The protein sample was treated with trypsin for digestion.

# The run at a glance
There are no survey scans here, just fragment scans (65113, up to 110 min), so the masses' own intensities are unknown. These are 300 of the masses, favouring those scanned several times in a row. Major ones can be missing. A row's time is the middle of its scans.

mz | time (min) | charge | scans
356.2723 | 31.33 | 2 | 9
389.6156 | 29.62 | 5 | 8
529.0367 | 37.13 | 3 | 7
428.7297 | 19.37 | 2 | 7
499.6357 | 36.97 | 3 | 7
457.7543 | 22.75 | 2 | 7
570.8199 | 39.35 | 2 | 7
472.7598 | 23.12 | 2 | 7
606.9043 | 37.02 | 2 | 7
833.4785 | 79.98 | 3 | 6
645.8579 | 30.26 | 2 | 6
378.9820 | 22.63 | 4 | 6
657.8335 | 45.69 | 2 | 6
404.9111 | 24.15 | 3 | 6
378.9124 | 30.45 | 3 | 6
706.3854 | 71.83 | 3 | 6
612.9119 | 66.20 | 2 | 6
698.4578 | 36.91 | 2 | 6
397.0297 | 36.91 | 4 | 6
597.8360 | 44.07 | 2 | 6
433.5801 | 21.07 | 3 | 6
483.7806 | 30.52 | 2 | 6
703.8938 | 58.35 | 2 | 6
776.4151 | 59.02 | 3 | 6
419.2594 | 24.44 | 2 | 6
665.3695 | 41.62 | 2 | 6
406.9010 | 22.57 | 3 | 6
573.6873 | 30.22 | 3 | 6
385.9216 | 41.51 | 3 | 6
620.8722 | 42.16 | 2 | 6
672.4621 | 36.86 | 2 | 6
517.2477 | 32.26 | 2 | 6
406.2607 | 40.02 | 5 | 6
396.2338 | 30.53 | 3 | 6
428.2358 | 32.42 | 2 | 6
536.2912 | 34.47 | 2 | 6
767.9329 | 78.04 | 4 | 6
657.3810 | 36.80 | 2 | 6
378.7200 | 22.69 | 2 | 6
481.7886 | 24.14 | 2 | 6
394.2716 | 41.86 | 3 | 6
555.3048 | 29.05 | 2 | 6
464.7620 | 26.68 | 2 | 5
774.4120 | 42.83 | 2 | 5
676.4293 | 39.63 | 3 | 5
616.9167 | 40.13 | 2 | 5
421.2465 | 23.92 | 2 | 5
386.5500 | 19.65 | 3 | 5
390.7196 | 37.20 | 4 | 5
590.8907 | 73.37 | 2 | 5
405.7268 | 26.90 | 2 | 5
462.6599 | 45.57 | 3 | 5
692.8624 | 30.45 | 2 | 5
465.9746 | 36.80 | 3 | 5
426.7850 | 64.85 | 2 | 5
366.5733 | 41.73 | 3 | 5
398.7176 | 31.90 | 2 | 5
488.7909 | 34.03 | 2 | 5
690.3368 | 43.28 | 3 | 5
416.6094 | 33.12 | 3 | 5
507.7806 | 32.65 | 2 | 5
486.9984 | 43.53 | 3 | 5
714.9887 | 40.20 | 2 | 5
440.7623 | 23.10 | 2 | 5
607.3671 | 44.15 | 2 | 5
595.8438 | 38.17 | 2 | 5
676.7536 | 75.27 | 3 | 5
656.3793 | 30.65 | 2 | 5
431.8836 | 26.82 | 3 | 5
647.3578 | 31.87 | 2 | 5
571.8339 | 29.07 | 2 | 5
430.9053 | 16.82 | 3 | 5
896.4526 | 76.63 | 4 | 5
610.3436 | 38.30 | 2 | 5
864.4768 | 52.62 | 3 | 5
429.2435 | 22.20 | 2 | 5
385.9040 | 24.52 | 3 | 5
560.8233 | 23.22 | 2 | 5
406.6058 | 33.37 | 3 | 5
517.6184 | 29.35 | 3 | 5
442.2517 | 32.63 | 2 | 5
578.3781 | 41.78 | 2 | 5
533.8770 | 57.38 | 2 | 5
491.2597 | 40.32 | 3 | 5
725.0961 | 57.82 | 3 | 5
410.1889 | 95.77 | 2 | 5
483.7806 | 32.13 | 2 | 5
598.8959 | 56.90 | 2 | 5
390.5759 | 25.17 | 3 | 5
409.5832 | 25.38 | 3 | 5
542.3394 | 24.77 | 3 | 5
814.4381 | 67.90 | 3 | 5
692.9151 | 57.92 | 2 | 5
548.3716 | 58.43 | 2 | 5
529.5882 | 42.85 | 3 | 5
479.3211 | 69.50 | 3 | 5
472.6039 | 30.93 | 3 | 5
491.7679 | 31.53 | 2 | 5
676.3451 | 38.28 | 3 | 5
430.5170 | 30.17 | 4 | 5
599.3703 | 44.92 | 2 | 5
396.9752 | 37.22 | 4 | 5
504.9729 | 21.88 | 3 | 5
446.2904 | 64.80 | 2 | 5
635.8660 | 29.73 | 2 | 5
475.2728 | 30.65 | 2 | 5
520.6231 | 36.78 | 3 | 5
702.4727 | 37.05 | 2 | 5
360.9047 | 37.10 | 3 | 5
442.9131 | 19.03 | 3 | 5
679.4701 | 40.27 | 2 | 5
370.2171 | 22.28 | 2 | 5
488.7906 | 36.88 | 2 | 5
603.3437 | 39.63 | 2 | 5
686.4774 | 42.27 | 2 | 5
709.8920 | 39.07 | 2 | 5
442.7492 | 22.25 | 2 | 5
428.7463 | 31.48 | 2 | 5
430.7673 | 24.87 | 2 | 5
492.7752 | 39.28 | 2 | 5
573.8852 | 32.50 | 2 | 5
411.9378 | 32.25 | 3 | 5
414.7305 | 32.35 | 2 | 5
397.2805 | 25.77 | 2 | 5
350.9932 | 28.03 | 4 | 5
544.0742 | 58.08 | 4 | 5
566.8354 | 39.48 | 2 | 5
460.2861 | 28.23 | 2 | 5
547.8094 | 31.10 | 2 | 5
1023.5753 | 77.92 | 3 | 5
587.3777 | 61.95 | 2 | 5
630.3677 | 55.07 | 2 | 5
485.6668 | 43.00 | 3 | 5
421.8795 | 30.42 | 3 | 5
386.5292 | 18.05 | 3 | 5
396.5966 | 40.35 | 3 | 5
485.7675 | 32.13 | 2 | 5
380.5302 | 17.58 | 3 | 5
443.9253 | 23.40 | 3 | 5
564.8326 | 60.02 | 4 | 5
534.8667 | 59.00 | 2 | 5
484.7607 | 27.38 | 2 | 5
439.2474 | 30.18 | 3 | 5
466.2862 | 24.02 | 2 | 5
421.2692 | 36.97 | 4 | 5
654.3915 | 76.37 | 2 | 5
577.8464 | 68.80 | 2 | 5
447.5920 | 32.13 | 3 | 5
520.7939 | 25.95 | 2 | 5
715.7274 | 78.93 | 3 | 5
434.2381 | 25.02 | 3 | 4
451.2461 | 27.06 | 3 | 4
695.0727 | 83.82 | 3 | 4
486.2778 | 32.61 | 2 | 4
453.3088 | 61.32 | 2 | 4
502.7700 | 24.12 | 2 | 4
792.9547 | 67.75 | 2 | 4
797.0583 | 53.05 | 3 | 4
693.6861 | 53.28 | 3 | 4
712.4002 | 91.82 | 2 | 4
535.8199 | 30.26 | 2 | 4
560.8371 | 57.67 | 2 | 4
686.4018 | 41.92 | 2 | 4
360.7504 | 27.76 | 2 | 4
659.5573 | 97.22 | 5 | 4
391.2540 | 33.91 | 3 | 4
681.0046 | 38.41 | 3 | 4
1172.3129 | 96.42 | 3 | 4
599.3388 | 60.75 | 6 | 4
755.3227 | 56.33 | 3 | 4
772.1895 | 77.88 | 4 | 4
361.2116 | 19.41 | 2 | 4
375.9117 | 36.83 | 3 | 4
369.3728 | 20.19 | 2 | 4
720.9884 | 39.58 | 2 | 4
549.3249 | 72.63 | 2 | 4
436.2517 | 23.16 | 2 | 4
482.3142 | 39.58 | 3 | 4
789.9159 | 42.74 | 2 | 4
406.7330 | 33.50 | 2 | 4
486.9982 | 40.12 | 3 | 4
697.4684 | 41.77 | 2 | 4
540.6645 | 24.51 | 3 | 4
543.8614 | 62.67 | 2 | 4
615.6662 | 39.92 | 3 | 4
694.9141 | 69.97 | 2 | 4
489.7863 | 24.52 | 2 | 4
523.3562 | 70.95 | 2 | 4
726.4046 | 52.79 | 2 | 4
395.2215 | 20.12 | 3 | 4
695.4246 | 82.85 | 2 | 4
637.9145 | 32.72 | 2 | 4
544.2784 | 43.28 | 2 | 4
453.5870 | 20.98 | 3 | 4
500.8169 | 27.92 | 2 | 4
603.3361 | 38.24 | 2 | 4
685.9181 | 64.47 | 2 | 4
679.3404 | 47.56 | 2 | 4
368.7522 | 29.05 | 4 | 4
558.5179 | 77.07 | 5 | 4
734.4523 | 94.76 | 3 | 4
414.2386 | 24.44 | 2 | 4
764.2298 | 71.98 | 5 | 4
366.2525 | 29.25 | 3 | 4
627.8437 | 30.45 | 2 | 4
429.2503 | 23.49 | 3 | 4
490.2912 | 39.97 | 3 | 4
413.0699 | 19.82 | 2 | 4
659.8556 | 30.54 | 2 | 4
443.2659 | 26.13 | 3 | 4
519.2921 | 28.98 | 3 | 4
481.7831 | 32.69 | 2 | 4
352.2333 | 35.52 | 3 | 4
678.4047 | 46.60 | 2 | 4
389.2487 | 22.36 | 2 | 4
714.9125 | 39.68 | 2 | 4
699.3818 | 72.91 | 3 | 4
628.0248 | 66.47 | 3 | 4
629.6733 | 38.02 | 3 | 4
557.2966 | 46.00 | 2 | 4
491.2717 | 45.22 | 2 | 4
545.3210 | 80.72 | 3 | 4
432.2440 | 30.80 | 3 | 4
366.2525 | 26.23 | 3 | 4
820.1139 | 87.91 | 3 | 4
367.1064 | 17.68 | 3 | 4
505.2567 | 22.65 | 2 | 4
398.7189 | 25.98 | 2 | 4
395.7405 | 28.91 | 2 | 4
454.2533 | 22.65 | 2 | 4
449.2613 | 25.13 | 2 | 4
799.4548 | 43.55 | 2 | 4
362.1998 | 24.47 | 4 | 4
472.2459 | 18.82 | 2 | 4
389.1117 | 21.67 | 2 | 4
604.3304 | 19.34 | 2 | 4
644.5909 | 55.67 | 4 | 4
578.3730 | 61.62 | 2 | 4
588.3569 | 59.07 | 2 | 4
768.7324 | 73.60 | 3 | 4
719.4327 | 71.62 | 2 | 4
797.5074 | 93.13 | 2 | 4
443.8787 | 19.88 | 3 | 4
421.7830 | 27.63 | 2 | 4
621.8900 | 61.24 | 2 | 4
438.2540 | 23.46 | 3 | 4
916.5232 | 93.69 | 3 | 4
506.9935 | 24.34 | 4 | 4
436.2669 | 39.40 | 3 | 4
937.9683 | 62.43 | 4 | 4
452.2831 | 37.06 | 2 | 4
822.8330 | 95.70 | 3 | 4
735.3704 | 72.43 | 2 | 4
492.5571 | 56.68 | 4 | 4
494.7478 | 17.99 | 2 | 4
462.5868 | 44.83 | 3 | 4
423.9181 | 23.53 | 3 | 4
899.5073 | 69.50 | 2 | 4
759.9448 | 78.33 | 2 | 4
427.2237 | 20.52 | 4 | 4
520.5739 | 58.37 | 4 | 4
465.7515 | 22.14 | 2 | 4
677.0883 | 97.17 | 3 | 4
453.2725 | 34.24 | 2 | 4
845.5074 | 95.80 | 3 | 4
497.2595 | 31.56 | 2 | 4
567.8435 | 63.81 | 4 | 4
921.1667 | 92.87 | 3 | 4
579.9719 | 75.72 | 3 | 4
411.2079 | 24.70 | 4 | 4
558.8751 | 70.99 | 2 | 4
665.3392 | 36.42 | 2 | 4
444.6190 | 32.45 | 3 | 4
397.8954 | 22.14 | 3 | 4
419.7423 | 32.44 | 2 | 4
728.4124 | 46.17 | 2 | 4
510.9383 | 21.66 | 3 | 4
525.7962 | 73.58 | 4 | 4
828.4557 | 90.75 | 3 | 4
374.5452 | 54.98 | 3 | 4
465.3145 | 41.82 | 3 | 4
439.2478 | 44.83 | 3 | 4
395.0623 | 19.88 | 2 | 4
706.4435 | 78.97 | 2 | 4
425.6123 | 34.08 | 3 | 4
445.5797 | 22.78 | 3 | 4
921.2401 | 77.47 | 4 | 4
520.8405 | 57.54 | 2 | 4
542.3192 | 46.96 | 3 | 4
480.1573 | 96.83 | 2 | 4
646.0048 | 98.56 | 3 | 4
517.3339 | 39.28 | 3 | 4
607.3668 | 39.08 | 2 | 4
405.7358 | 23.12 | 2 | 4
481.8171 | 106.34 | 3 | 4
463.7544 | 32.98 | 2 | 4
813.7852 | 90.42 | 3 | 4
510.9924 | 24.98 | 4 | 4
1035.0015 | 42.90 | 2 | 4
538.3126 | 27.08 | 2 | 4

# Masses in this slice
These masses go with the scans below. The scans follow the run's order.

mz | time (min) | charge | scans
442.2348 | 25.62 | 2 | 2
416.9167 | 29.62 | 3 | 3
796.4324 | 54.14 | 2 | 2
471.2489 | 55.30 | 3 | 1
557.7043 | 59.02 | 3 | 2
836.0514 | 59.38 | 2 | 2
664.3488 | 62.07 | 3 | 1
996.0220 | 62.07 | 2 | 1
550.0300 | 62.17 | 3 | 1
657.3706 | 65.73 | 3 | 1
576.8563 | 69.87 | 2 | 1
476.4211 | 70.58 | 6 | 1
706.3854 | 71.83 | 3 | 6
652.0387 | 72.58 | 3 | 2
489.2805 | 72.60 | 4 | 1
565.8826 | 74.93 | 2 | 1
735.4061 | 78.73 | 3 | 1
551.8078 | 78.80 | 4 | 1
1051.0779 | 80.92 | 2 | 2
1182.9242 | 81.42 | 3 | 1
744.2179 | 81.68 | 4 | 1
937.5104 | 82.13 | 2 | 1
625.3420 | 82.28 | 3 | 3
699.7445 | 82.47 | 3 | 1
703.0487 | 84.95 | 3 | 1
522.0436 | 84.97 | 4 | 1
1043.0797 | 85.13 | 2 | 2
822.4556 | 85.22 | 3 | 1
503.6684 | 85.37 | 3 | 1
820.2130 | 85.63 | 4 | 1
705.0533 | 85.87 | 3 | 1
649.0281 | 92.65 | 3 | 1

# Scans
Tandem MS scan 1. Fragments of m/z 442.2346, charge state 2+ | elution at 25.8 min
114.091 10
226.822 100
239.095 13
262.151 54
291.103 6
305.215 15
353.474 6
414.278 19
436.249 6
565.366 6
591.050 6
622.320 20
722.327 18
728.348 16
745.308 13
Explained peaks: no assignments
Proposed peptide: none found

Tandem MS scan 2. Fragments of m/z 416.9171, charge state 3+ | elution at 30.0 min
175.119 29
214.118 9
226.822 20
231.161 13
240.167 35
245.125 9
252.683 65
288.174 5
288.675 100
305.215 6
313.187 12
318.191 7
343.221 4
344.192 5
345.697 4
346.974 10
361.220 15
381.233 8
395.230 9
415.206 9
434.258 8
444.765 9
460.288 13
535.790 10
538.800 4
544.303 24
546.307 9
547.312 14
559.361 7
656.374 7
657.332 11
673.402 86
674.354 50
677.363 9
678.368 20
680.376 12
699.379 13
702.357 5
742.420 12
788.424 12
Explained peaks:
175.119	y1
214.118	int. NV
231.161	b1++
245.125	y2-NH3
288.675	b2++
305.215	tag ion
313.187	int. NVV
344.192	y3-NH3
345.697	b3++
361.220	y3
395.230	b4++
444.765	b5++
460.288	y4
559.361	y5
656.374	y6-NH3
673.402	y6
788.424	y7
Proposed peptide: [+304.2071]-RN[+0.9840]NVVVSR, 99%

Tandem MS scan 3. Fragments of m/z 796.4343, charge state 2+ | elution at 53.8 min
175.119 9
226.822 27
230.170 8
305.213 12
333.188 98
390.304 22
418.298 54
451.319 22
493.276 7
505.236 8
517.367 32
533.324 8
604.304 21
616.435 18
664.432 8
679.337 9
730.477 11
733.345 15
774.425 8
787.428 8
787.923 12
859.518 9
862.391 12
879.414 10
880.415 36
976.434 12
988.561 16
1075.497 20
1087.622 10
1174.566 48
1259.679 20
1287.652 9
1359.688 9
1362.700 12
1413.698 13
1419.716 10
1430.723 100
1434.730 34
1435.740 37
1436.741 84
Explained peaks:
175.119	y1
305.213	tag ion
333.188	y3
390.304	a1
418.298	b1
505.236	y5
517.367	b2
604.304	y6
616.435	b3
730.477	b4
733.345	y7
787.428	precursor-H2O++
787.923	precursor-NH3++
859.518	b5
862.391	y8
976.434	y9
988.561	b6
1075.497	y10
1087.622	b7
1174.566	y11
1259.679	b9
Proposed peptide: [+304.2071]-IVVNEEVGDTGR, 99%

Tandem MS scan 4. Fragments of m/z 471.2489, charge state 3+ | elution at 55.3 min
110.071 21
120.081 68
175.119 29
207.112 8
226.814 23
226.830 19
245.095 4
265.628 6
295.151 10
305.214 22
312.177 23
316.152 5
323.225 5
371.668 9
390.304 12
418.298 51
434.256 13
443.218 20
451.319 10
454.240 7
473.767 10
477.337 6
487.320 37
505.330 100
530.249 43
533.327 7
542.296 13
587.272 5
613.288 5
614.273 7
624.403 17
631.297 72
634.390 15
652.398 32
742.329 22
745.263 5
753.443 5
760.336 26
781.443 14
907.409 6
Explained peaks:
110.071	Imm-H
120.081	Imm-F
175.119	y1
265.628	y4++
295.151	y2-NH3
305.214	tag ion
312.177	y2
316.152	y5++
371.668	y6-H2O++
390.304	a1
418.298	b1
443.218	y3
477.337	a2
487.320	b2-H2O
505.330	b2
530.249	y4
613.288	y5-H2O
614.273	y5-NH3
624.403	a3
631.297	y5
634.390	b3-H2O
652.398	b3
742.329	y6-H2O
753.443	a4
760.336	y6
781.443	b4
907.409	y7
Proposed peptide: [+304.2071]-LSFETSMHR, 99%

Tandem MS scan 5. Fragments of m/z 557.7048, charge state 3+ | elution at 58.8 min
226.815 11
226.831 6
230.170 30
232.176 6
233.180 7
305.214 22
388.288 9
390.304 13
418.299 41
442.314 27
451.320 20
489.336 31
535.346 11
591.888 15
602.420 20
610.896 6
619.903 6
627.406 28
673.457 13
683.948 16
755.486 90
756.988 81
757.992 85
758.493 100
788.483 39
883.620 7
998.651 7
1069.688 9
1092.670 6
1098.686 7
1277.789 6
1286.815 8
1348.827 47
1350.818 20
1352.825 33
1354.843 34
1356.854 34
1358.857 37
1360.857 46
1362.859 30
Explained peaks:
305.214	tag ion
390.304	a1
418.299	b1
442.314	y2++
451.320	y1
489.336	b2
535.346	y4++
591.888	y5++
602.420	b3
610.896	b6++
627.406	y6++
673.457	b4
788.483	b5
883.620	y2
998.651	y3
1069.688	y4
Proposed peptide: [+304.2071]-LALADK[+304.2071]K[+304.2071], 99%

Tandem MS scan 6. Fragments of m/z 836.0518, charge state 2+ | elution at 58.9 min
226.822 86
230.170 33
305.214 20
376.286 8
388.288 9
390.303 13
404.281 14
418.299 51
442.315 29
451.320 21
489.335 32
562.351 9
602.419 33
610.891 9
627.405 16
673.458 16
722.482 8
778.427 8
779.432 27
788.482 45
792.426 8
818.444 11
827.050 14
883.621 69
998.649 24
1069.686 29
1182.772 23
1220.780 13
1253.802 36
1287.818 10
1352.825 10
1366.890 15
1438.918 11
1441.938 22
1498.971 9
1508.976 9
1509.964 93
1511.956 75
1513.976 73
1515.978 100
Same neutral mass as scan 5, at another charge and at about the same time. Recurring here: that scan's b4, b5, b6++, y1, y2, y3, y4 and y6++.
Explained peaks:
305.214	tag ion
390.303	a1
418.299	b1
451.320	y1
489.335	b2
602.419	b3
610.891	b6++
627.405	y6++
673.458	b4
788.482	b5
827.050	precursor-H2O++
883.621	y2
998.649	y3
1069.686	y4
1182.772	y5
1220.780	b6
1253.802	y6
Proposed peptide: [+304.2071]-LALADK[+304.2071]K[+304.2071], 99%

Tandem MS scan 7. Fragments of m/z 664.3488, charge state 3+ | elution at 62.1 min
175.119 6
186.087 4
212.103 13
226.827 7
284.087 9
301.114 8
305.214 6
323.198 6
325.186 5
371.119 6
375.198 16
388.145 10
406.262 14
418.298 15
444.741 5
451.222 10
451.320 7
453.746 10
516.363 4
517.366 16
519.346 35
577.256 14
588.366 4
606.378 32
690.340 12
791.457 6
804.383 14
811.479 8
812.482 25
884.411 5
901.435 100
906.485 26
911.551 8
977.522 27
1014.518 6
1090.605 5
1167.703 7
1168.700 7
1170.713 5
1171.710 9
Explained peaks:
175.119	y1
186.087	int. GQ
212.103	int. PN
301.114	int. GQD
305.214	tag ion
325.186	int. LPN
375.198	y3
388.145	int. SGQD
406.262	b1
451.222	y8++
519.346	b2
577.256	y5
588.366	b3-H2O
606.378	b3
690.340	y6
791.457	b5
804.383	y7
884.411	y8-NH3
901.435	y8
906.485	b6
977.522	b7
1014.518	y9
1090.605	b8
Proposed peptide: [+304.2071]-TISGQDALPNISDAER, 99%

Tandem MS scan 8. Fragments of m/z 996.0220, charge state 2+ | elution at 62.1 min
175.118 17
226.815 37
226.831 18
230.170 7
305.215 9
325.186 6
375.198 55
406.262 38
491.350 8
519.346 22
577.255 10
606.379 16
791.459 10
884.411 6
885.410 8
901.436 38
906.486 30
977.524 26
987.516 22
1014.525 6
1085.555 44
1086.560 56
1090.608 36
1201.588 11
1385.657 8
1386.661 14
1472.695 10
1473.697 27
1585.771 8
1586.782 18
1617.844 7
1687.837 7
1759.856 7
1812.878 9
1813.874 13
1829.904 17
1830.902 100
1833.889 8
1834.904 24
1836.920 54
Same neutral mass as scan 7, at another charge and at about the same time. Recurring here: scan 7's b6, b7, b8, y1, y3, y5, y8 and y9.
Explained peaks:
175.118	y1
305.215	tag ion
325.186	int. LPN
375.198	y3
406.262	b1
491.350	a2
519.346	b2
577.255	y5
606.379	b3
791.459	b5
884.411	y8-NH3
901.436	y8
906.486	b6
977.524	b7
987.516	precursor-NH3++
1014.525	y9
1085.555	y10
1086.560	y10 13C
1090.608	b8
1385.657	y13
1386.661	y13 13C
1472.695	y14
1585.771	y15
Proposed peptide: [+304.2071]-TISGQDALPNISDAER, 99%

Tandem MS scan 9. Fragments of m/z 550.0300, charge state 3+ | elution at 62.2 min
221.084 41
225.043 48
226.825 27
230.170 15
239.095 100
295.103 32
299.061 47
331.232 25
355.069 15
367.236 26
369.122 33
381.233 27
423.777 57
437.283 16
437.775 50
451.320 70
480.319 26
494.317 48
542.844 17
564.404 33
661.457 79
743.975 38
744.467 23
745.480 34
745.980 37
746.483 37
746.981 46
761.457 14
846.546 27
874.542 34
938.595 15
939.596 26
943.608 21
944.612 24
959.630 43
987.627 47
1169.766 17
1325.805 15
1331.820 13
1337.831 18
Explained peaks:
331.232	y3++
381.233	b4++
437.775	b5++
451.320	y1
494.317	b6++
542.844	b7++
564.404	y2
661.457	y3
761.457	b4
846.546	a5
874.542	b5
959.630	a6
987.627	b6
1169.766	y8-H2O
Proposed peptide: [+304.2071]-RTQAILPLK[+304.2071], 99%

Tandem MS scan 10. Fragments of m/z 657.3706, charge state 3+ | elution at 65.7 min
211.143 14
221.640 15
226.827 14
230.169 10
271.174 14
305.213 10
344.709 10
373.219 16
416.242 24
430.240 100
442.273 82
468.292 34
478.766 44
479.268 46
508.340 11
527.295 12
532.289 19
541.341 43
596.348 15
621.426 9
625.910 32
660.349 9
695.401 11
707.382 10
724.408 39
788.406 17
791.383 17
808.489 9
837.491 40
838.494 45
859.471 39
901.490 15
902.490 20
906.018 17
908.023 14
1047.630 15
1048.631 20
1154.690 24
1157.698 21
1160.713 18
Explained peaks:
211.143	int. PL
221.640	b1++
271.174	b2++
305.213	tag ion
344.709	b3++
373.219	b4++
430.240	b5++
442.273	b1
468.292	y4-CH4SO
478.766	b6++
479.268	b6++ 13C
532.289	y4
541.341	b2
596.348	y5-CH4SO
660.349	y5
724.408	y6-CH4SO
788.406	y6
837.491	y7-CH4SO
859.471	b5
901.490	y7
1047.630	y9-CH4SO
Proposed peptide: [+304.2071]-HVFGNPLIQQPLM[+15.9949]R, 99%

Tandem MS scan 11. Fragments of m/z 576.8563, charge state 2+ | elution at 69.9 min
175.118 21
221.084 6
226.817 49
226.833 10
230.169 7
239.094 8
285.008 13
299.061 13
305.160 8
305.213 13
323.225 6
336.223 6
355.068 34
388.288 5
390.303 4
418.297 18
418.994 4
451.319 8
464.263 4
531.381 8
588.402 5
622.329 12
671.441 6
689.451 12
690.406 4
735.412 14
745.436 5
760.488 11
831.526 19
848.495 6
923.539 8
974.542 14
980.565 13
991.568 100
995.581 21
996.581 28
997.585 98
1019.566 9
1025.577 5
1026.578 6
Explained peaks:
175.118	y1
305.160	y2-NH3
305.213	tag ion
390.303	a1
418.297	b1
464.263	y4
531.381	b2
588.402	b3
622.329	y6
671.441	b4-H2O
689.451	b4
735.412	y7
760.488	b5
831.526	b6
Proposed peptide: [+304.2071]-LLGTAAFR, 99%

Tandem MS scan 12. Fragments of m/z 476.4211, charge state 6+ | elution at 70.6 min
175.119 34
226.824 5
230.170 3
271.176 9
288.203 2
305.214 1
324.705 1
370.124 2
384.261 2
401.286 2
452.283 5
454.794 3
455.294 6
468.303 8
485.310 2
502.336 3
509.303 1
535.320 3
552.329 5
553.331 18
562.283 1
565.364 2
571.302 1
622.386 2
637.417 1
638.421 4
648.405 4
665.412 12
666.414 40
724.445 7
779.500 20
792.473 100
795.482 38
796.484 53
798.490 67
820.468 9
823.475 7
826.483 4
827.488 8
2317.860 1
Explained peaks: no assignments
Proposed peptide: unknown

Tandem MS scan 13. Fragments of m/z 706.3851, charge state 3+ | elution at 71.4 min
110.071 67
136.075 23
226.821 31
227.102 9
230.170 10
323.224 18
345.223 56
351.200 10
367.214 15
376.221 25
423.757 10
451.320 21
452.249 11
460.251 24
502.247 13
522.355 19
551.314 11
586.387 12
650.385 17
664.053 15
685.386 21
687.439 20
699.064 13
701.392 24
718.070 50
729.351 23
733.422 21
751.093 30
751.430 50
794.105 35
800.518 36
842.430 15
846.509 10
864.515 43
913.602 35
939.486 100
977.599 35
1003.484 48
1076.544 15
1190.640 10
Explained peaks:
110.071	Imm-H
345.223	y3
452.249	b1
460.251	y4
502.247	y9++
551.314	b2
586.387	b3-CH4SO
650.385	b3
729.351	y7-CH4SO
733.422	b4-H2O
751.430	b4
800.518	b5-CH4SO
842.430	y8-CH4SO
846.509	b5-H2O
864.515	b5
913.602	b6-CH4SO
939.486	y9-CH4SO
977.599	b6
1003.484	y9
1076.544	y10-CH4SO
Proposed peptide: [+304.2071]-M[+15.9949]VVTLIHPIAM[+15.9949]DDGLR, 99%

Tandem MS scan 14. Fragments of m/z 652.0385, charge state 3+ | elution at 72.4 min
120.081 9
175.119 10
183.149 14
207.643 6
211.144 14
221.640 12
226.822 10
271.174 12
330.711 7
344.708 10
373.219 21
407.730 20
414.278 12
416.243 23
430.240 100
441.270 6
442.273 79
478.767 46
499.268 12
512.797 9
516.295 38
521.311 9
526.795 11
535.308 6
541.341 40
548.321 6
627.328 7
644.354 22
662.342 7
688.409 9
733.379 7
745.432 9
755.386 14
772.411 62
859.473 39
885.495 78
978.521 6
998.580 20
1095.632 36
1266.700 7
Compared with scan 10, the neutral mass is about 16.00 Da lighter. The peaks in common include that scan's b1++, b2, b2++, b3++, b4++, b5, b5++ and b6++. Moved by the same mass: scan 10's y4 to 516.295, y5 to 644.354, y6 to 772.411, y7 to 885.495.
Explained peaks:
120.081	Imm-F
175.119	y1
183.149	int. PL-CO
211.144	int. PL
221.640	b1++
271.174	b2++
344.708	b3++
373.219	b4++
414.278	a1
430.240	b5++
442.273	b1
478.767	b6++
499.268	y4-NH3
516.295	y4
526.795	b7-NH3++
535.308	b7++
541.341	b2
548.321	y9++
627.328	y5-NH3
644.354	y5
688.409	b3
745.432	b4
755.386	y6-NH3
772.411	y6
859.473	b5
885.495	y7
998.580	y8
1095.632	y9
1266.700	y11
Proposed peptide: [+304.2071]-HVFGNPLIQQPLMR, 99%

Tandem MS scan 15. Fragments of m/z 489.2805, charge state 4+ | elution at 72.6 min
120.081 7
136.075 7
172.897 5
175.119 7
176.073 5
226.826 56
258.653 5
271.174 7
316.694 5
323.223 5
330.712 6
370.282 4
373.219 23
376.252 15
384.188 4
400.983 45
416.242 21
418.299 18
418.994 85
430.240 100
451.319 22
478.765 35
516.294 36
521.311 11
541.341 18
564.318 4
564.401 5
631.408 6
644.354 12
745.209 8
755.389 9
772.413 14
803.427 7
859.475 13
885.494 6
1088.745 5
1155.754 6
Same neutral mass as scan 14, in a different charge state and at about the same time. The peaks in common include scan 14's b5, b5++, b6++, y1, y4, y5, y6 and y7.
Explained peaks:
120.081	Imm-F
175.119	y1
258.653	y4++
271.174	b2++
373.219	b4++
430.240	b5++
478.765	b6++
516.294	y4
541.341	b2
644.354	y5
755.389	y6-NH3
772.413	y6
859.475	b5
885.494	y7
Proposed peptide: [+304.2071]-HVFGNPLIQQPLMR, 99%

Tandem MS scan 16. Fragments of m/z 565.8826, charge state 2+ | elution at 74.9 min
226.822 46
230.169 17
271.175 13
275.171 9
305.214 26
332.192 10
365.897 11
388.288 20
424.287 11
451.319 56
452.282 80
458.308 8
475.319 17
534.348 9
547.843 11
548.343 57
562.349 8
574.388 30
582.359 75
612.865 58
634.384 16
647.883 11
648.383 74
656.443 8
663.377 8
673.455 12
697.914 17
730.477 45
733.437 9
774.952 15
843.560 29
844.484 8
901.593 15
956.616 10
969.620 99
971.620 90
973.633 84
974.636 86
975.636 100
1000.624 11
Explained peaks:
271.175	y2-NH3
305.214	tag ion
458.308	y4
475.319	b2
574.388	b3
656.443	y6
673.455	b4
730.477	b5
843.560	b6
Proposed peptide: [+304.2071]-GIVVGLIR, 90%

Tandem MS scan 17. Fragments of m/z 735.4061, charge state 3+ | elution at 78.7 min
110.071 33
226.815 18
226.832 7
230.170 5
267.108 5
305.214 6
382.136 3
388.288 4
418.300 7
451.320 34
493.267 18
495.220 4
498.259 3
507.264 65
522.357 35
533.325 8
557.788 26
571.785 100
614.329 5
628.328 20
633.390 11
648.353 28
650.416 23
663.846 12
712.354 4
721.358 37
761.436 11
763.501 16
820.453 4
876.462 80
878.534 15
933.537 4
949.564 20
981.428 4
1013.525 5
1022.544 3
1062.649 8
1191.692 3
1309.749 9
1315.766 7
Explained peaks:
110.071	Imm-H
267.108	int. HE
305.214	tag ion
382.136	int. DHE
418.300	b1
451.320	y1
495.220	int. IDHE
498.259	b6-H2O++
507.264	b6++
522.357	y2
533.325	b2
571.785	b7++
628.328	b8++
633.390	y3-NH3
648.353	b3
650.416	y3
663.846	b9++
712.354	b10-H2O++
721.358	b10++
761.436	b4
763.501	y4
876.462	b5
878.534	y5
949.564	y6
1013.525	b6
1062.649	y7
1191.692	y8
Proposed peptide: [+304.2071]-IDDIDHEIADLQAK[+304.2071], 99%

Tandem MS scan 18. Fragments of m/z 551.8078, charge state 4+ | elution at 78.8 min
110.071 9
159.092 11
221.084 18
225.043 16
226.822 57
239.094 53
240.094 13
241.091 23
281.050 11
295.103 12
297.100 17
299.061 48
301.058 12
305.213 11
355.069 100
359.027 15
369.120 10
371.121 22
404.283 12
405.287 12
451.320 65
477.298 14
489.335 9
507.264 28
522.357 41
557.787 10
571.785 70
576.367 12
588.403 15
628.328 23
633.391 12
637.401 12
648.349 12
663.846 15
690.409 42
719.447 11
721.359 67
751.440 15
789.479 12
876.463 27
The same neutral mass as scan 17, in a different charge state and at about the same time. Shared peaks include scan 17's b5, b6++, b7++, b8++, b9++, b10++, y1 and y2.
Explained peaks:
110.071	Imm-H
305.213	tag ion
451.320	y1
507.264	b6++
522.357	y2
571.785	b7++
628.328	b8++
633.391	y3-NH3
648.349	b3
663.846	b9++
721.359	b10++
876.463	b5
Proposed peptide: [+304.2071]-IDDIDHEIADLQAK[+304.2071], 99%

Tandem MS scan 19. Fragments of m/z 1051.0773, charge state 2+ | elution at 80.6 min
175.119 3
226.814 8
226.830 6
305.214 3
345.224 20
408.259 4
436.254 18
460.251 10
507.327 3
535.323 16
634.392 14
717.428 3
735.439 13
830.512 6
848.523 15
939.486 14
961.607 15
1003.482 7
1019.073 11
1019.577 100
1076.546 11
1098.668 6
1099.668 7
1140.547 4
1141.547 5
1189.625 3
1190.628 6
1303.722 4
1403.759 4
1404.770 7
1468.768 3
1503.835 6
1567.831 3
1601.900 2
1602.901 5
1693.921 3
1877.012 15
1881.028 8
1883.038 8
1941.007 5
Compared with scan 13, the neutral mass is about 15.99 Da lighter. The peaks in common include that scan's y3, y4 and y9. Moved by the same mass: that scan's b1 to 436.254, b2 to 535.323, b3 to 634.392, b4 to 735.439, b5 to 848.523.
Explained peaks:
175.119	y1
305.214	tag ion
345.224	y3
408.259	a1
436.254	b1
460.251	y4
507.327	a2
535.323	b2
634.392	b3
717.428	b4-H2O
735.439	b4
830.512	b5-H2O
848.523	b5
939.486	y9-CH4SO
961.607	b6
1003.482	y9
1019.073	precursor-CH4SO++
1076.546	y10-CH4SO
1098.668	b7
1099.668	b7 13C
1140.547	y10
1141.547	y10 13C
1189.625	y11-CH4SO
1403.759	y13-CH4SO
1601.900	y15-CH4SO
Proposed peptide: [+304.2071]-MVVTLIHPIAM[+15.9949]DDGLR, 99%

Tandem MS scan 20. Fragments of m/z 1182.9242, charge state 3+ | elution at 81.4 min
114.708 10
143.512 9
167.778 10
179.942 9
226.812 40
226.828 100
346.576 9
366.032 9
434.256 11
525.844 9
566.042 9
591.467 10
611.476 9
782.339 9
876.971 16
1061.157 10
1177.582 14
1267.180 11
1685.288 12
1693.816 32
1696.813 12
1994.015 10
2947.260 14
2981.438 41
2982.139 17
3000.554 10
Explained peaks: no assignments
Proposed peptide: not identified

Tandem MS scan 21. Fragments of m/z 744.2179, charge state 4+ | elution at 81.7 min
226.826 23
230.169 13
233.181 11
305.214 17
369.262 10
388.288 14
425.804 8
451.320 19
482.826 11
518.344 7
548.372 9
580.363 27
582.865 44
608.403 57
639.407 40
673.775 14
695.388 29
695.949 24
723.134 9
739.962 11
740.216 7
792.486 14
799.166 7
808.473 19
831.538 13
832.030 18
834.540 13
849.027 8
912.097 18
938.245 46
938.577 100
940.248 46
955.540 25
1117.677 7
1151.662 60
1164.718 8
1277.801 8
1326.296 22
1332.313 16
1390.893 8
Explained peaks:
305.214	tag ion
369.262	b1++
425.804	b2++
451.320	y1
482.826	b3++
518.344	b4++
580.363	y2
582.865	b5++
608.403	b8+++
639.407	b6++
673.775	b10+++
695.388	y3
695.949	b7++
739.962	precursor-NH3++++
740.216	precursor-NH3++++ 13C
792.486	y8++
808.473	y4
849.027	y9++
912.097	b8++
955.540	y5
1151.662	y7
1164.718	b5
1277.801	b6
1390.893	b7
Proposed peptide: [+304.2071]-K[+304.2071]LNAEIIK[+304.2071]PVFLDEK[+304.2071], 99%

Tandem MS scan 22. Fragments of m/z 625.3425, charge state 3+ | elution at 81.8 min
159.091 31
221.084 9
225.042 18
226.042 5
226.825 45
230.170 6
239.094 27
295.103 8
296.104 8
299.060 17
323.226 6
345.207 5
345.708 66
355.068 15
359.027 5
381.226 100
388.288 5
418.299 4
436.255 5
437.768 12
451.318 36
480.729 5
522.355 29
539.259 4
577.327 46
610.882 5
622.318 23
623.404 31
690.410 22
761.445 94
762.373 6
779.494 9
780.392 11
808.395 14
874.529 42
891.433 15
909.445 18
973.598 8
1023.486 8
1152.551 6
Explained peaks:
159.091	Imm-W
436.255	b1
451.318	y1
522.355	y2
622.318	b3
623.404	y3
779.494	y5
808.395	b4
891.433	b5-H2O
909.445	b5
1152.551	b7
Proposed peptide: [+304.2071]-MGEWTWGVTAK[+304.2071], 99%

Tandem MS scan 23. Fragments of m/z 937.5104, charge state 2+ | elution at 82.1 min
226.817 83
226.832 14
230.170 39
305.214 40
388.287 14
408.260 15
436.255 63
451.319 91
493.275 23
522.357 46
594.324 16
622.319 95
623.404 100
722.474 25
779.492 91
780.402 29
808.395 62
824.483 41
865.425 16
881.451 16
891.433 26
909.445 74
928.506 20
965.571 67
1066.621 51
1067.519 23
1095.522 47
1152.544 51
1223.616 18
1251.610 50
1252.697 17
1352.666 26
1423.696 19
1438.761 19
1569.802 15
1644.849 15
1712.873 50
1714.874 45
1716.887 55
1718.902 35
Same neutral mass as scan 22, in a different charge state and at about the same time. Recurring here: that scan's b3, b4, b5, b7, y1, y2, y3 and y5.
Explained peaks:
305.214	tag ion
408.260	a1
436.255	b1
451.319	y1
493.275	b2
522.357	y2
594.324	a3
622.319	b3
623.404	y3
722.474	y4
779.492	y5
780.402	a4
808.395	b4
881.451	a5
891.433	b5-H2O
909.445	b5
928.506	precursor-H2O++
965.571	y6
1066.621	y7
1095.522	b6
1152.544	b7
1223.616	a8
1251.610	b8
1252.697	y8
1352.666	b9
1423.696	b10
1438.761	y10
Proposed peptide: [+304.2071]-MGEWTWGVTAK[+304.2071], 99%

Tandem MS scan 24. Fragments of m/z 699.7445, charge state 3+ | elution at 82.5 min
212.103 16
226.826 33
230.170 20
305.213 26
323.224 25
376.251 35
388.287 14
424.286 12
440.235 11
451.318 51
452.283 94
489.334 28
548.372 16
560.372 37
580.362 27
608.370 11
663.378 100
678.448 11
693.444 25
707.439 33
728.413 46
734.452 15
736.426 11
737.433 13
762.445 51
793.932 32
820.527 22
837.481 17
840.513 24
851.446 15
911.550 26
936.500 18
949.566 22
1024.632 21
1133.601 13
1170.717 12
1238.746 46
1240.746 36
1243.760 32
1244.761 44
Explained peaks:
305.213	tag ion
424.286	a1
451.318	y1
452.283	b1
608.370	b3
678.448	y3
736.426	b4
837.481	b5
Proposed peptide: [+304.2071]-FGVQTPN[+0.9840]GISLNLK[+304.2071], 50%

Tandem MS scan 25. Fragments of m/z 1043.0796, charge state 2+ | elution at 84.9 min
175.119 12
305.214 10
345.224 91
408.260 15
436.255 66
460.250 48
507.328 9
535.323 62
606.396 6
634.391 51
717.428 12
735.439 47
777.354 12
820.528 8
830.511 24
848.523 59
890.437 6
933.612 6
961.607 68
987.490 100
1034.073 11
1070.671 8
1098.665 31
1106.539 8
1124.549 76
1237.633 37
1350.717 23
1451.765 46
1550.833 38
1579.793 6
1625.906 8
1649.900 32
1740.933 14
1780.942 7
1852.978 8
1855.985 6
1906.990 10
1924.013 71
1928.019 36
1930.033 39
Relative to scan 19, this peptide measures about 16.00 Da lighter. The peaks in common include scan 19's b3, b4, b5, b6, b7, y1, y3 and y4. Shifted by that mass: that scan's y9 to 987.490, y10 to 1124.549.
Explained peaks:
175.119	y1
305.214	tag ion
345.224	y3
408.260	a1
436.255	b1
460.250	y4
507.328	a2
535.323	b2
606.396	a3
634.391	b3
717.428	b4-H2O
735.439	b4
777.354	y7
820.528	a5
830.511	b5-H2O
848.523	b5
890.437	y8
933.612	a6
961.607	b6
987.490	y9
1034.073	precursor-H2O++
1070.671	a7
1098.665	b7
1106.539	y10-H2O
1124.549	y10
1237.633	y11
1350.717	y12
1451.765	y13
1550.833	y14
1625.906	b12
1649.900	y15
1740.933	b13
Proposed peptide: [+304.2071]-MVVTLIHPIAMDDGLR, 99%

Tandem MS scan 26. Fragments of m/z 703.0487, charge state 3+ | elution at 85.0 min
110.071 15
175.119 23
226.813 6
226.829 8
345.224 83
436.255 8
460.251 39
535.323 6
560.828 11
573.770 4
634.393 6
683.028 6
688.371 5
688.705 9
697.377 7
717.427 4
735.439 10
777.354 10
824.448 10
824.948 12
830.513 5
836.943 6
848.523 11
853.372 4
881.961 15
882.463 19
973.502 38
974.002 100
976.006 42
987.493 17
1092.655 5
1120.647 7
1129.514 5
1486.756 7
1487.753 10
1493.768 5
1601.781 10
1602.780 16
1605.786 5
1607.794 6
Explained peaks: no assignments
Proposed peptide: not identified

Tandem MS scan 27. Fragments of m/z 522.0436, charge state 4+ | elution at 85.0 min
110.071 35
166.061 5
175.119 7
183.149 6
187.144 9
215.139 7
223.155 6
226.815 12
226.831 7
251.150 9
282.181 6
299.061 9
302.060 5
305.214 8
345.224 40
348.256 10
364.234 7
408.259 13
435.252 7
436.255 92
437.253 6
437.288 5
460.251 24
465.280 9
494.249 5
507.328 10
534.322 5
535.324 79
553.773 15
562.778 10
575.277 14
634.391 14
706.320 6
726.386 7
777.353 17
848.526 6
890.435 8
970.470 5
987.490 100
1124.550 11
Same neutral mass as scan 25, in a different charge state and at about the same time. The peaks in common include scan 25's b5, y1, y3, y4, y7, y8, y9 and y10.
Explained peaks:
110.071	Imm-H
175.119	y1
187.144	int. TL-CO
215.139	int. TL
223.155	int. IH-CO
251.150	int. IH
282.181	int. PIA
305.214	tag ion
345.224	y3
364.234	int. LIH
408.259	a1
436.255	b1
460.251	y4
465.280	int. TLIH
494.249	y9++
507.328	a2
535.324	b2
553.773	y10-H2O++
562.778	y10++
575.277	y5
634.391	b3
706.320	y6
726.386	y13++
777.353	y7
848.526	b5
890.435	y8
970.470	y9-NH3
987.490	y9
1124.550	y10
Proposed peptide: [+304.2071]-MVVTLIHPIAMDDGLR, 99%

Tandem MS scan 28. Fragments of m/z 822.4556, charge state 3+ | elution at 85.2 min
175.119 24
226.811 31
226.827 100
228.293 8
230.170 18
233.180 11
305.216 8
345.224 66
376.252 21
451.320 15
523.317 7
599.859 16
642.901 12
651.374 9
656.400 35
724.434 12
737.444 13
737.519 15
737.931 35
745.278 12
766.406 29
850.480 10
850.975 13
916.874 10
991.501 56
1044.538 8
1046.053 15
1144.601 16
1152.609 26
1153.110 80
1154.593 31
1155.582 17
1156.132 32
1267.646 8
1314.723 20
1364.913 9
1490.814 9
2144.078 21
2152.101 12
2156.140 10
Explained peaks:
175.119	y1
305.216	tag ion
345.224	y3
376.252	b1
523.317	b2
599.859	b5++
651.374	b3
656.400	b6++
737.931	b7++
766.406	b4
850.480	y11++
850.975	y11++ 13C
991.501	y8
1267.646	y10
Proposed peptide: [+304.2071]-AFQDK[+304.2071]LYPFTWDAVR, 99%

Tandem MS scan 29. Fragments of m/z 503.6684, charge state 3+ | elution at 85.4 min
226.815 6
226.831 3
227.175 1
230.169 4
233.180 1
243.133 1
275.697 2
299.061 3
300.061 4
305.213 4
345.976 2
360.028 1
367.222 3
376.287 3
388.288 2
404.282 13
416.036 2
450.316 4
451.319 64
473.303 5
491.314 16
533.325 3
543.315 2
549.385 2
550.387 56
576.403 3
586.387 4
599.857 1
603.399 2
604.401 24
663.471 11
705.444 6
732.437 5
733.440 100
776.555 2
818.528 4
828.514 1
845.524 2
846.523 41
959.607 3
Explained peaks:
227.175	int. LL
243.133	int. LE
275.697	y2++
305.213	tag ion
376.287	a1
404.282	b1
451.319	y1
473.303	b2-H2O
491.314	b2
550.387	y2
576.403	a3
586.387	b3-H2O
604.401	b3
663.471	y3
705.444	a4
733.440	b4
776.555	y4
818.528	a5
828.514	b5-H2O
846.523	b5
959.607	b6
Proposed peptide: [+304.2071]-VSLELLVK[+304.2071], 50%; else [+304.2071]-VSLELIVK[+304.2071], 50%
Mass alone cannot separate the I and L versions.

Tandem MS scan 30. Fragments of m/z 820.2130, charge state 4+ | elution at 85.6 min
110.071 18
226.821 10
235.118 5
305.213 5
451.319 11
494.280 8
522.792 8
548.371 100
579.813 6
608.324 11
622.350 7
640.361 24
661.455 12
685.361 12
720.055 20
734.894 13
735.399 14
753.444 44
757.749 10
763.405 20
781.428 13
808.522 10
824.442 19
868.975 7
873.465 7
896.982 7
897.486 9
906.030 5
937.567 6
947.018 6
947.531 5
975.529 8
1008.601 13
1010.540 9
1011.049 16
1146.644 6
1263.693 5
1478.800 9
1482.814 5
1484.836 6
Explained peaks:
110.071	Imm-H
235.118	int. PH
305.213	tag ion
451.319	y1
494.280	b6++
522.792	b7++
548.371	y2
579.813	b9++
608.324	b10++
622.350	b3-H2O
640.361	b3
661.455	y3
685.361	b12++
734.894	b13++
735.399	b13++ 13C
753.444	b4
763.405	b14++
808.522	y4
896.982	b17++
897.486	b17++ 13C
937.567	y5
1008.601	y6
1010.540	b20++
1011.049	b20++ 13C
Proposed peptide: [+304.2071]-TFSIPHGGGGPGVGPIGVGAHLAEFLPK[+304.2071], 99%

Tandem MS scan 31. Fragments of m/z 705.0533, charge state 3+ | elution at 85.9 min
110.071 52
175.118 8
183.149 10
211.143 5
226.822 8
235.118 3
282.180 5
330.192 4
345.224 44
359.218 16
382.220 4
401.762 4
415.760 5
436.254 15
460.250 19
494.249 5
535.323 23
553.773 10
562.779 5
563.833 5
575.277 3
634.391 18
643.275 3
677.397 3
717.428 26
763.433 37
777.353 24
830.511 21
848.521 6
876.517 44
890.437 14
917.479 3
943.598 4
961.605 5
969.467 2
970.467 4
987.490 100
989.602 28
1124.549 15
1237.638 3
Relative to scan 27, this peptide measures about 27.99 Da heavier. The peaks in common include scan 27's y4, y5, y7, y8, y9, y9++, y10 and y10++. Shifted by that mass: that scan's b5 to 876.517.
Explained peaks:
110.071	Imm-H
175.118	y1
183.149	int. PI-CO
211.143	int. PI
235.118	int. HP
282.180	int. PIA
345.224	y3
436.254	b1
460.250	y4
494.249	y9++
535.323	b2
553.773	y10-H2O++
562.779	y10++
563.833	b7++
575.277	y5
634.391	b3
643.275	int. PIAMDD
763.433	b4
777.353	y7
848.521	a5
876.517	b5
890.437	y8
961.605	a6
970.467	y9-NH3
987.490	y9
989.602	b6
1124.549	y10
1237.638	y11
Proposed peptide: [+304.2071]-MVVT[+27.9949]LIHPIAMDDGLR, 90%

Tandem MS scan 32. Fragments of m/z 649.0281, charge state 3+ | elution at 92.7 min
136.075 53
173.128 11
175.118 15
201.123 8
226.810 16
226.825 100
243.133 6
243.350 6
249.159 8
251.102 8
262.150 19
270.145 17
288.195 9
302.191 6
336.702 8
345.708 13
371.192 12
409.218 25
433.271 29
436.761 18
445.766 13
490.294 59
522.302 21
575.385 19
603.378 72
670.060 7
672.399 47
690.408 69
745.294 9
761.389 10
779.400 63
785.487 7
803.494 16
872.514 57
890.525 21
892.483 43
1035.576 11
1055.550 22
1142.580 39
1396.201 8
Explained peaks:
136.075	Imm-Y
173.128	int. IS-CO
175.118	y1
201.123	int. IS
243.133	int. LE
251.102	int. SY
262.150	y2
371.192	int. LEQ
409.218	y3
433.271	b1
490.294	b2
522.302	y4
575.385	a3
603.378	b3
672.399	b4-H2O
690.408	b4
761.389	y6-H2O
779.400	y6
785.487	b5-H2O
803.494	b5
872.514	b6-H2O
890.525	b6
892.483	y7
1035.576	b7-H2O
1055.550	y8
1142.580	y9
Proposed peptide: [+304.2071]-QGISLSYLEQLFSR, 99%

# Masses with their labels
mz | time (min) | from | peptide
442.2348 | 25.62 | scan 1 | unassigned
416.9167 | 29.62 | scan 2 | [+304.2071]-RN[+0.9840]NVVVSR
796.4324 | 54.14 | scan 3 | [+304.2071]-IVVNEEVGDTGR
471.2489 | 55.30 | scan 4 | [+304.2071]-LSFETSMHR
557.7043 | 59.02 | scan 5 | [+304.2071]-LALADK[+304.2071]K[+304.2071]
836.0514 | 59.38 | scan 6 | [+304.2071]-LALADK[+304.2071]K[+304.2071]
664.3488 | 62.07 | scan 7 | [+304.2071]-TISGQDALPNISDAER
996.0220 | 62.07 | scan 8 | [+304.2071]-TISGQDALPNISDAER
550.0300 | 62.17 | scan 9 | [+304.2071]-RTQAILPLK[+304.2071]
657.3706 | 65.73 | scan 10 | [+304.2071]-HVFGNPLIQQPLM[+15.9949]R
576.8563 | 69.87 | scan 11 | [+304.2071]-LLGTAAFR
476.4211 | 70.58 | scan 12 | unassigned
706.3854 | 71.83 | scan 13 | [+304.2071]-M[+15.9949]VVTLIHPIAM[+15.9949]DDGLR
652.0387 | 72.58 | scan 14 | [+304.2071]-HVFGNPLIQQPLMR
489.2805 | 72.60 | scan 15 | [+304.2071]-HVFGNPLIQQPLMR
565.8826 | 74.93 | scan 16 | [+304.2071]-GIVVGLIR
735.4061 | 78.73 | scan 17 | [+304.2071]-IDDIDHEIADLQAK[+304.2071]
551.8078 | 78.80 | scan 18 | [+304.2071]-IDDIDHEIADLQAK[+304.2071]
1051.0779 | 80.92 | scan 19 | [+304.2071]-MVVTLIHPIAM[+15.9949]DDGLR
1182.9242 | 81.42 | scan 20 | unassigned
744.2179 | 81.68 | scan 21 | [+304.2071]-K[+304.2071]LNAEIIK[+304.2071]PVFLDEK[+304.2071]
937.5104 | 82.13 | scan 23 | [+304.2071]-MGEWTWGVTAK[+304.2071]
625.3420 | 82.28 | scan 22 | [+304.2071]-MGEWTWGVTAK[+304.2071]
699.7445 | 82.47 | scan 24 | [+304.2071]-FGVQTPN[+0.9840]GISLNLK[+304.2071] (uncertain)
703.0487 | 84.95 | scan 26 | unassigned
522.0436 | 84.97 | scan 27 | [+304.2071]-MVVTLIHPIAMDDGLR
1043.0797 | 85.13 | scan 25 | [+304.2071]-MVVTLIHPIAMDDGLR
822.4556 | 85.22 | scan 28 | [+304.2071]-AFQDK[+304.2071]LYPFTWDAVR
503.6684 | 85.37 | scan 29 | [+304.2071]-VSLELLVK[+304.2071] (I or L uncertain)
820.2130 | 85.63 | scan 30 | [+304.2071]-TFSIPHGGGGPGVGPIGVGAHLAEFLPK[+304.2071]
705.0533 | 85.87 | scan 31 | [+304.2071]-MVVT[+27.9949]LIHPIAMDDGLR
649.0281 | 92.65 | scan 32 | [+304.2071]-QGISLSYLEQLFSR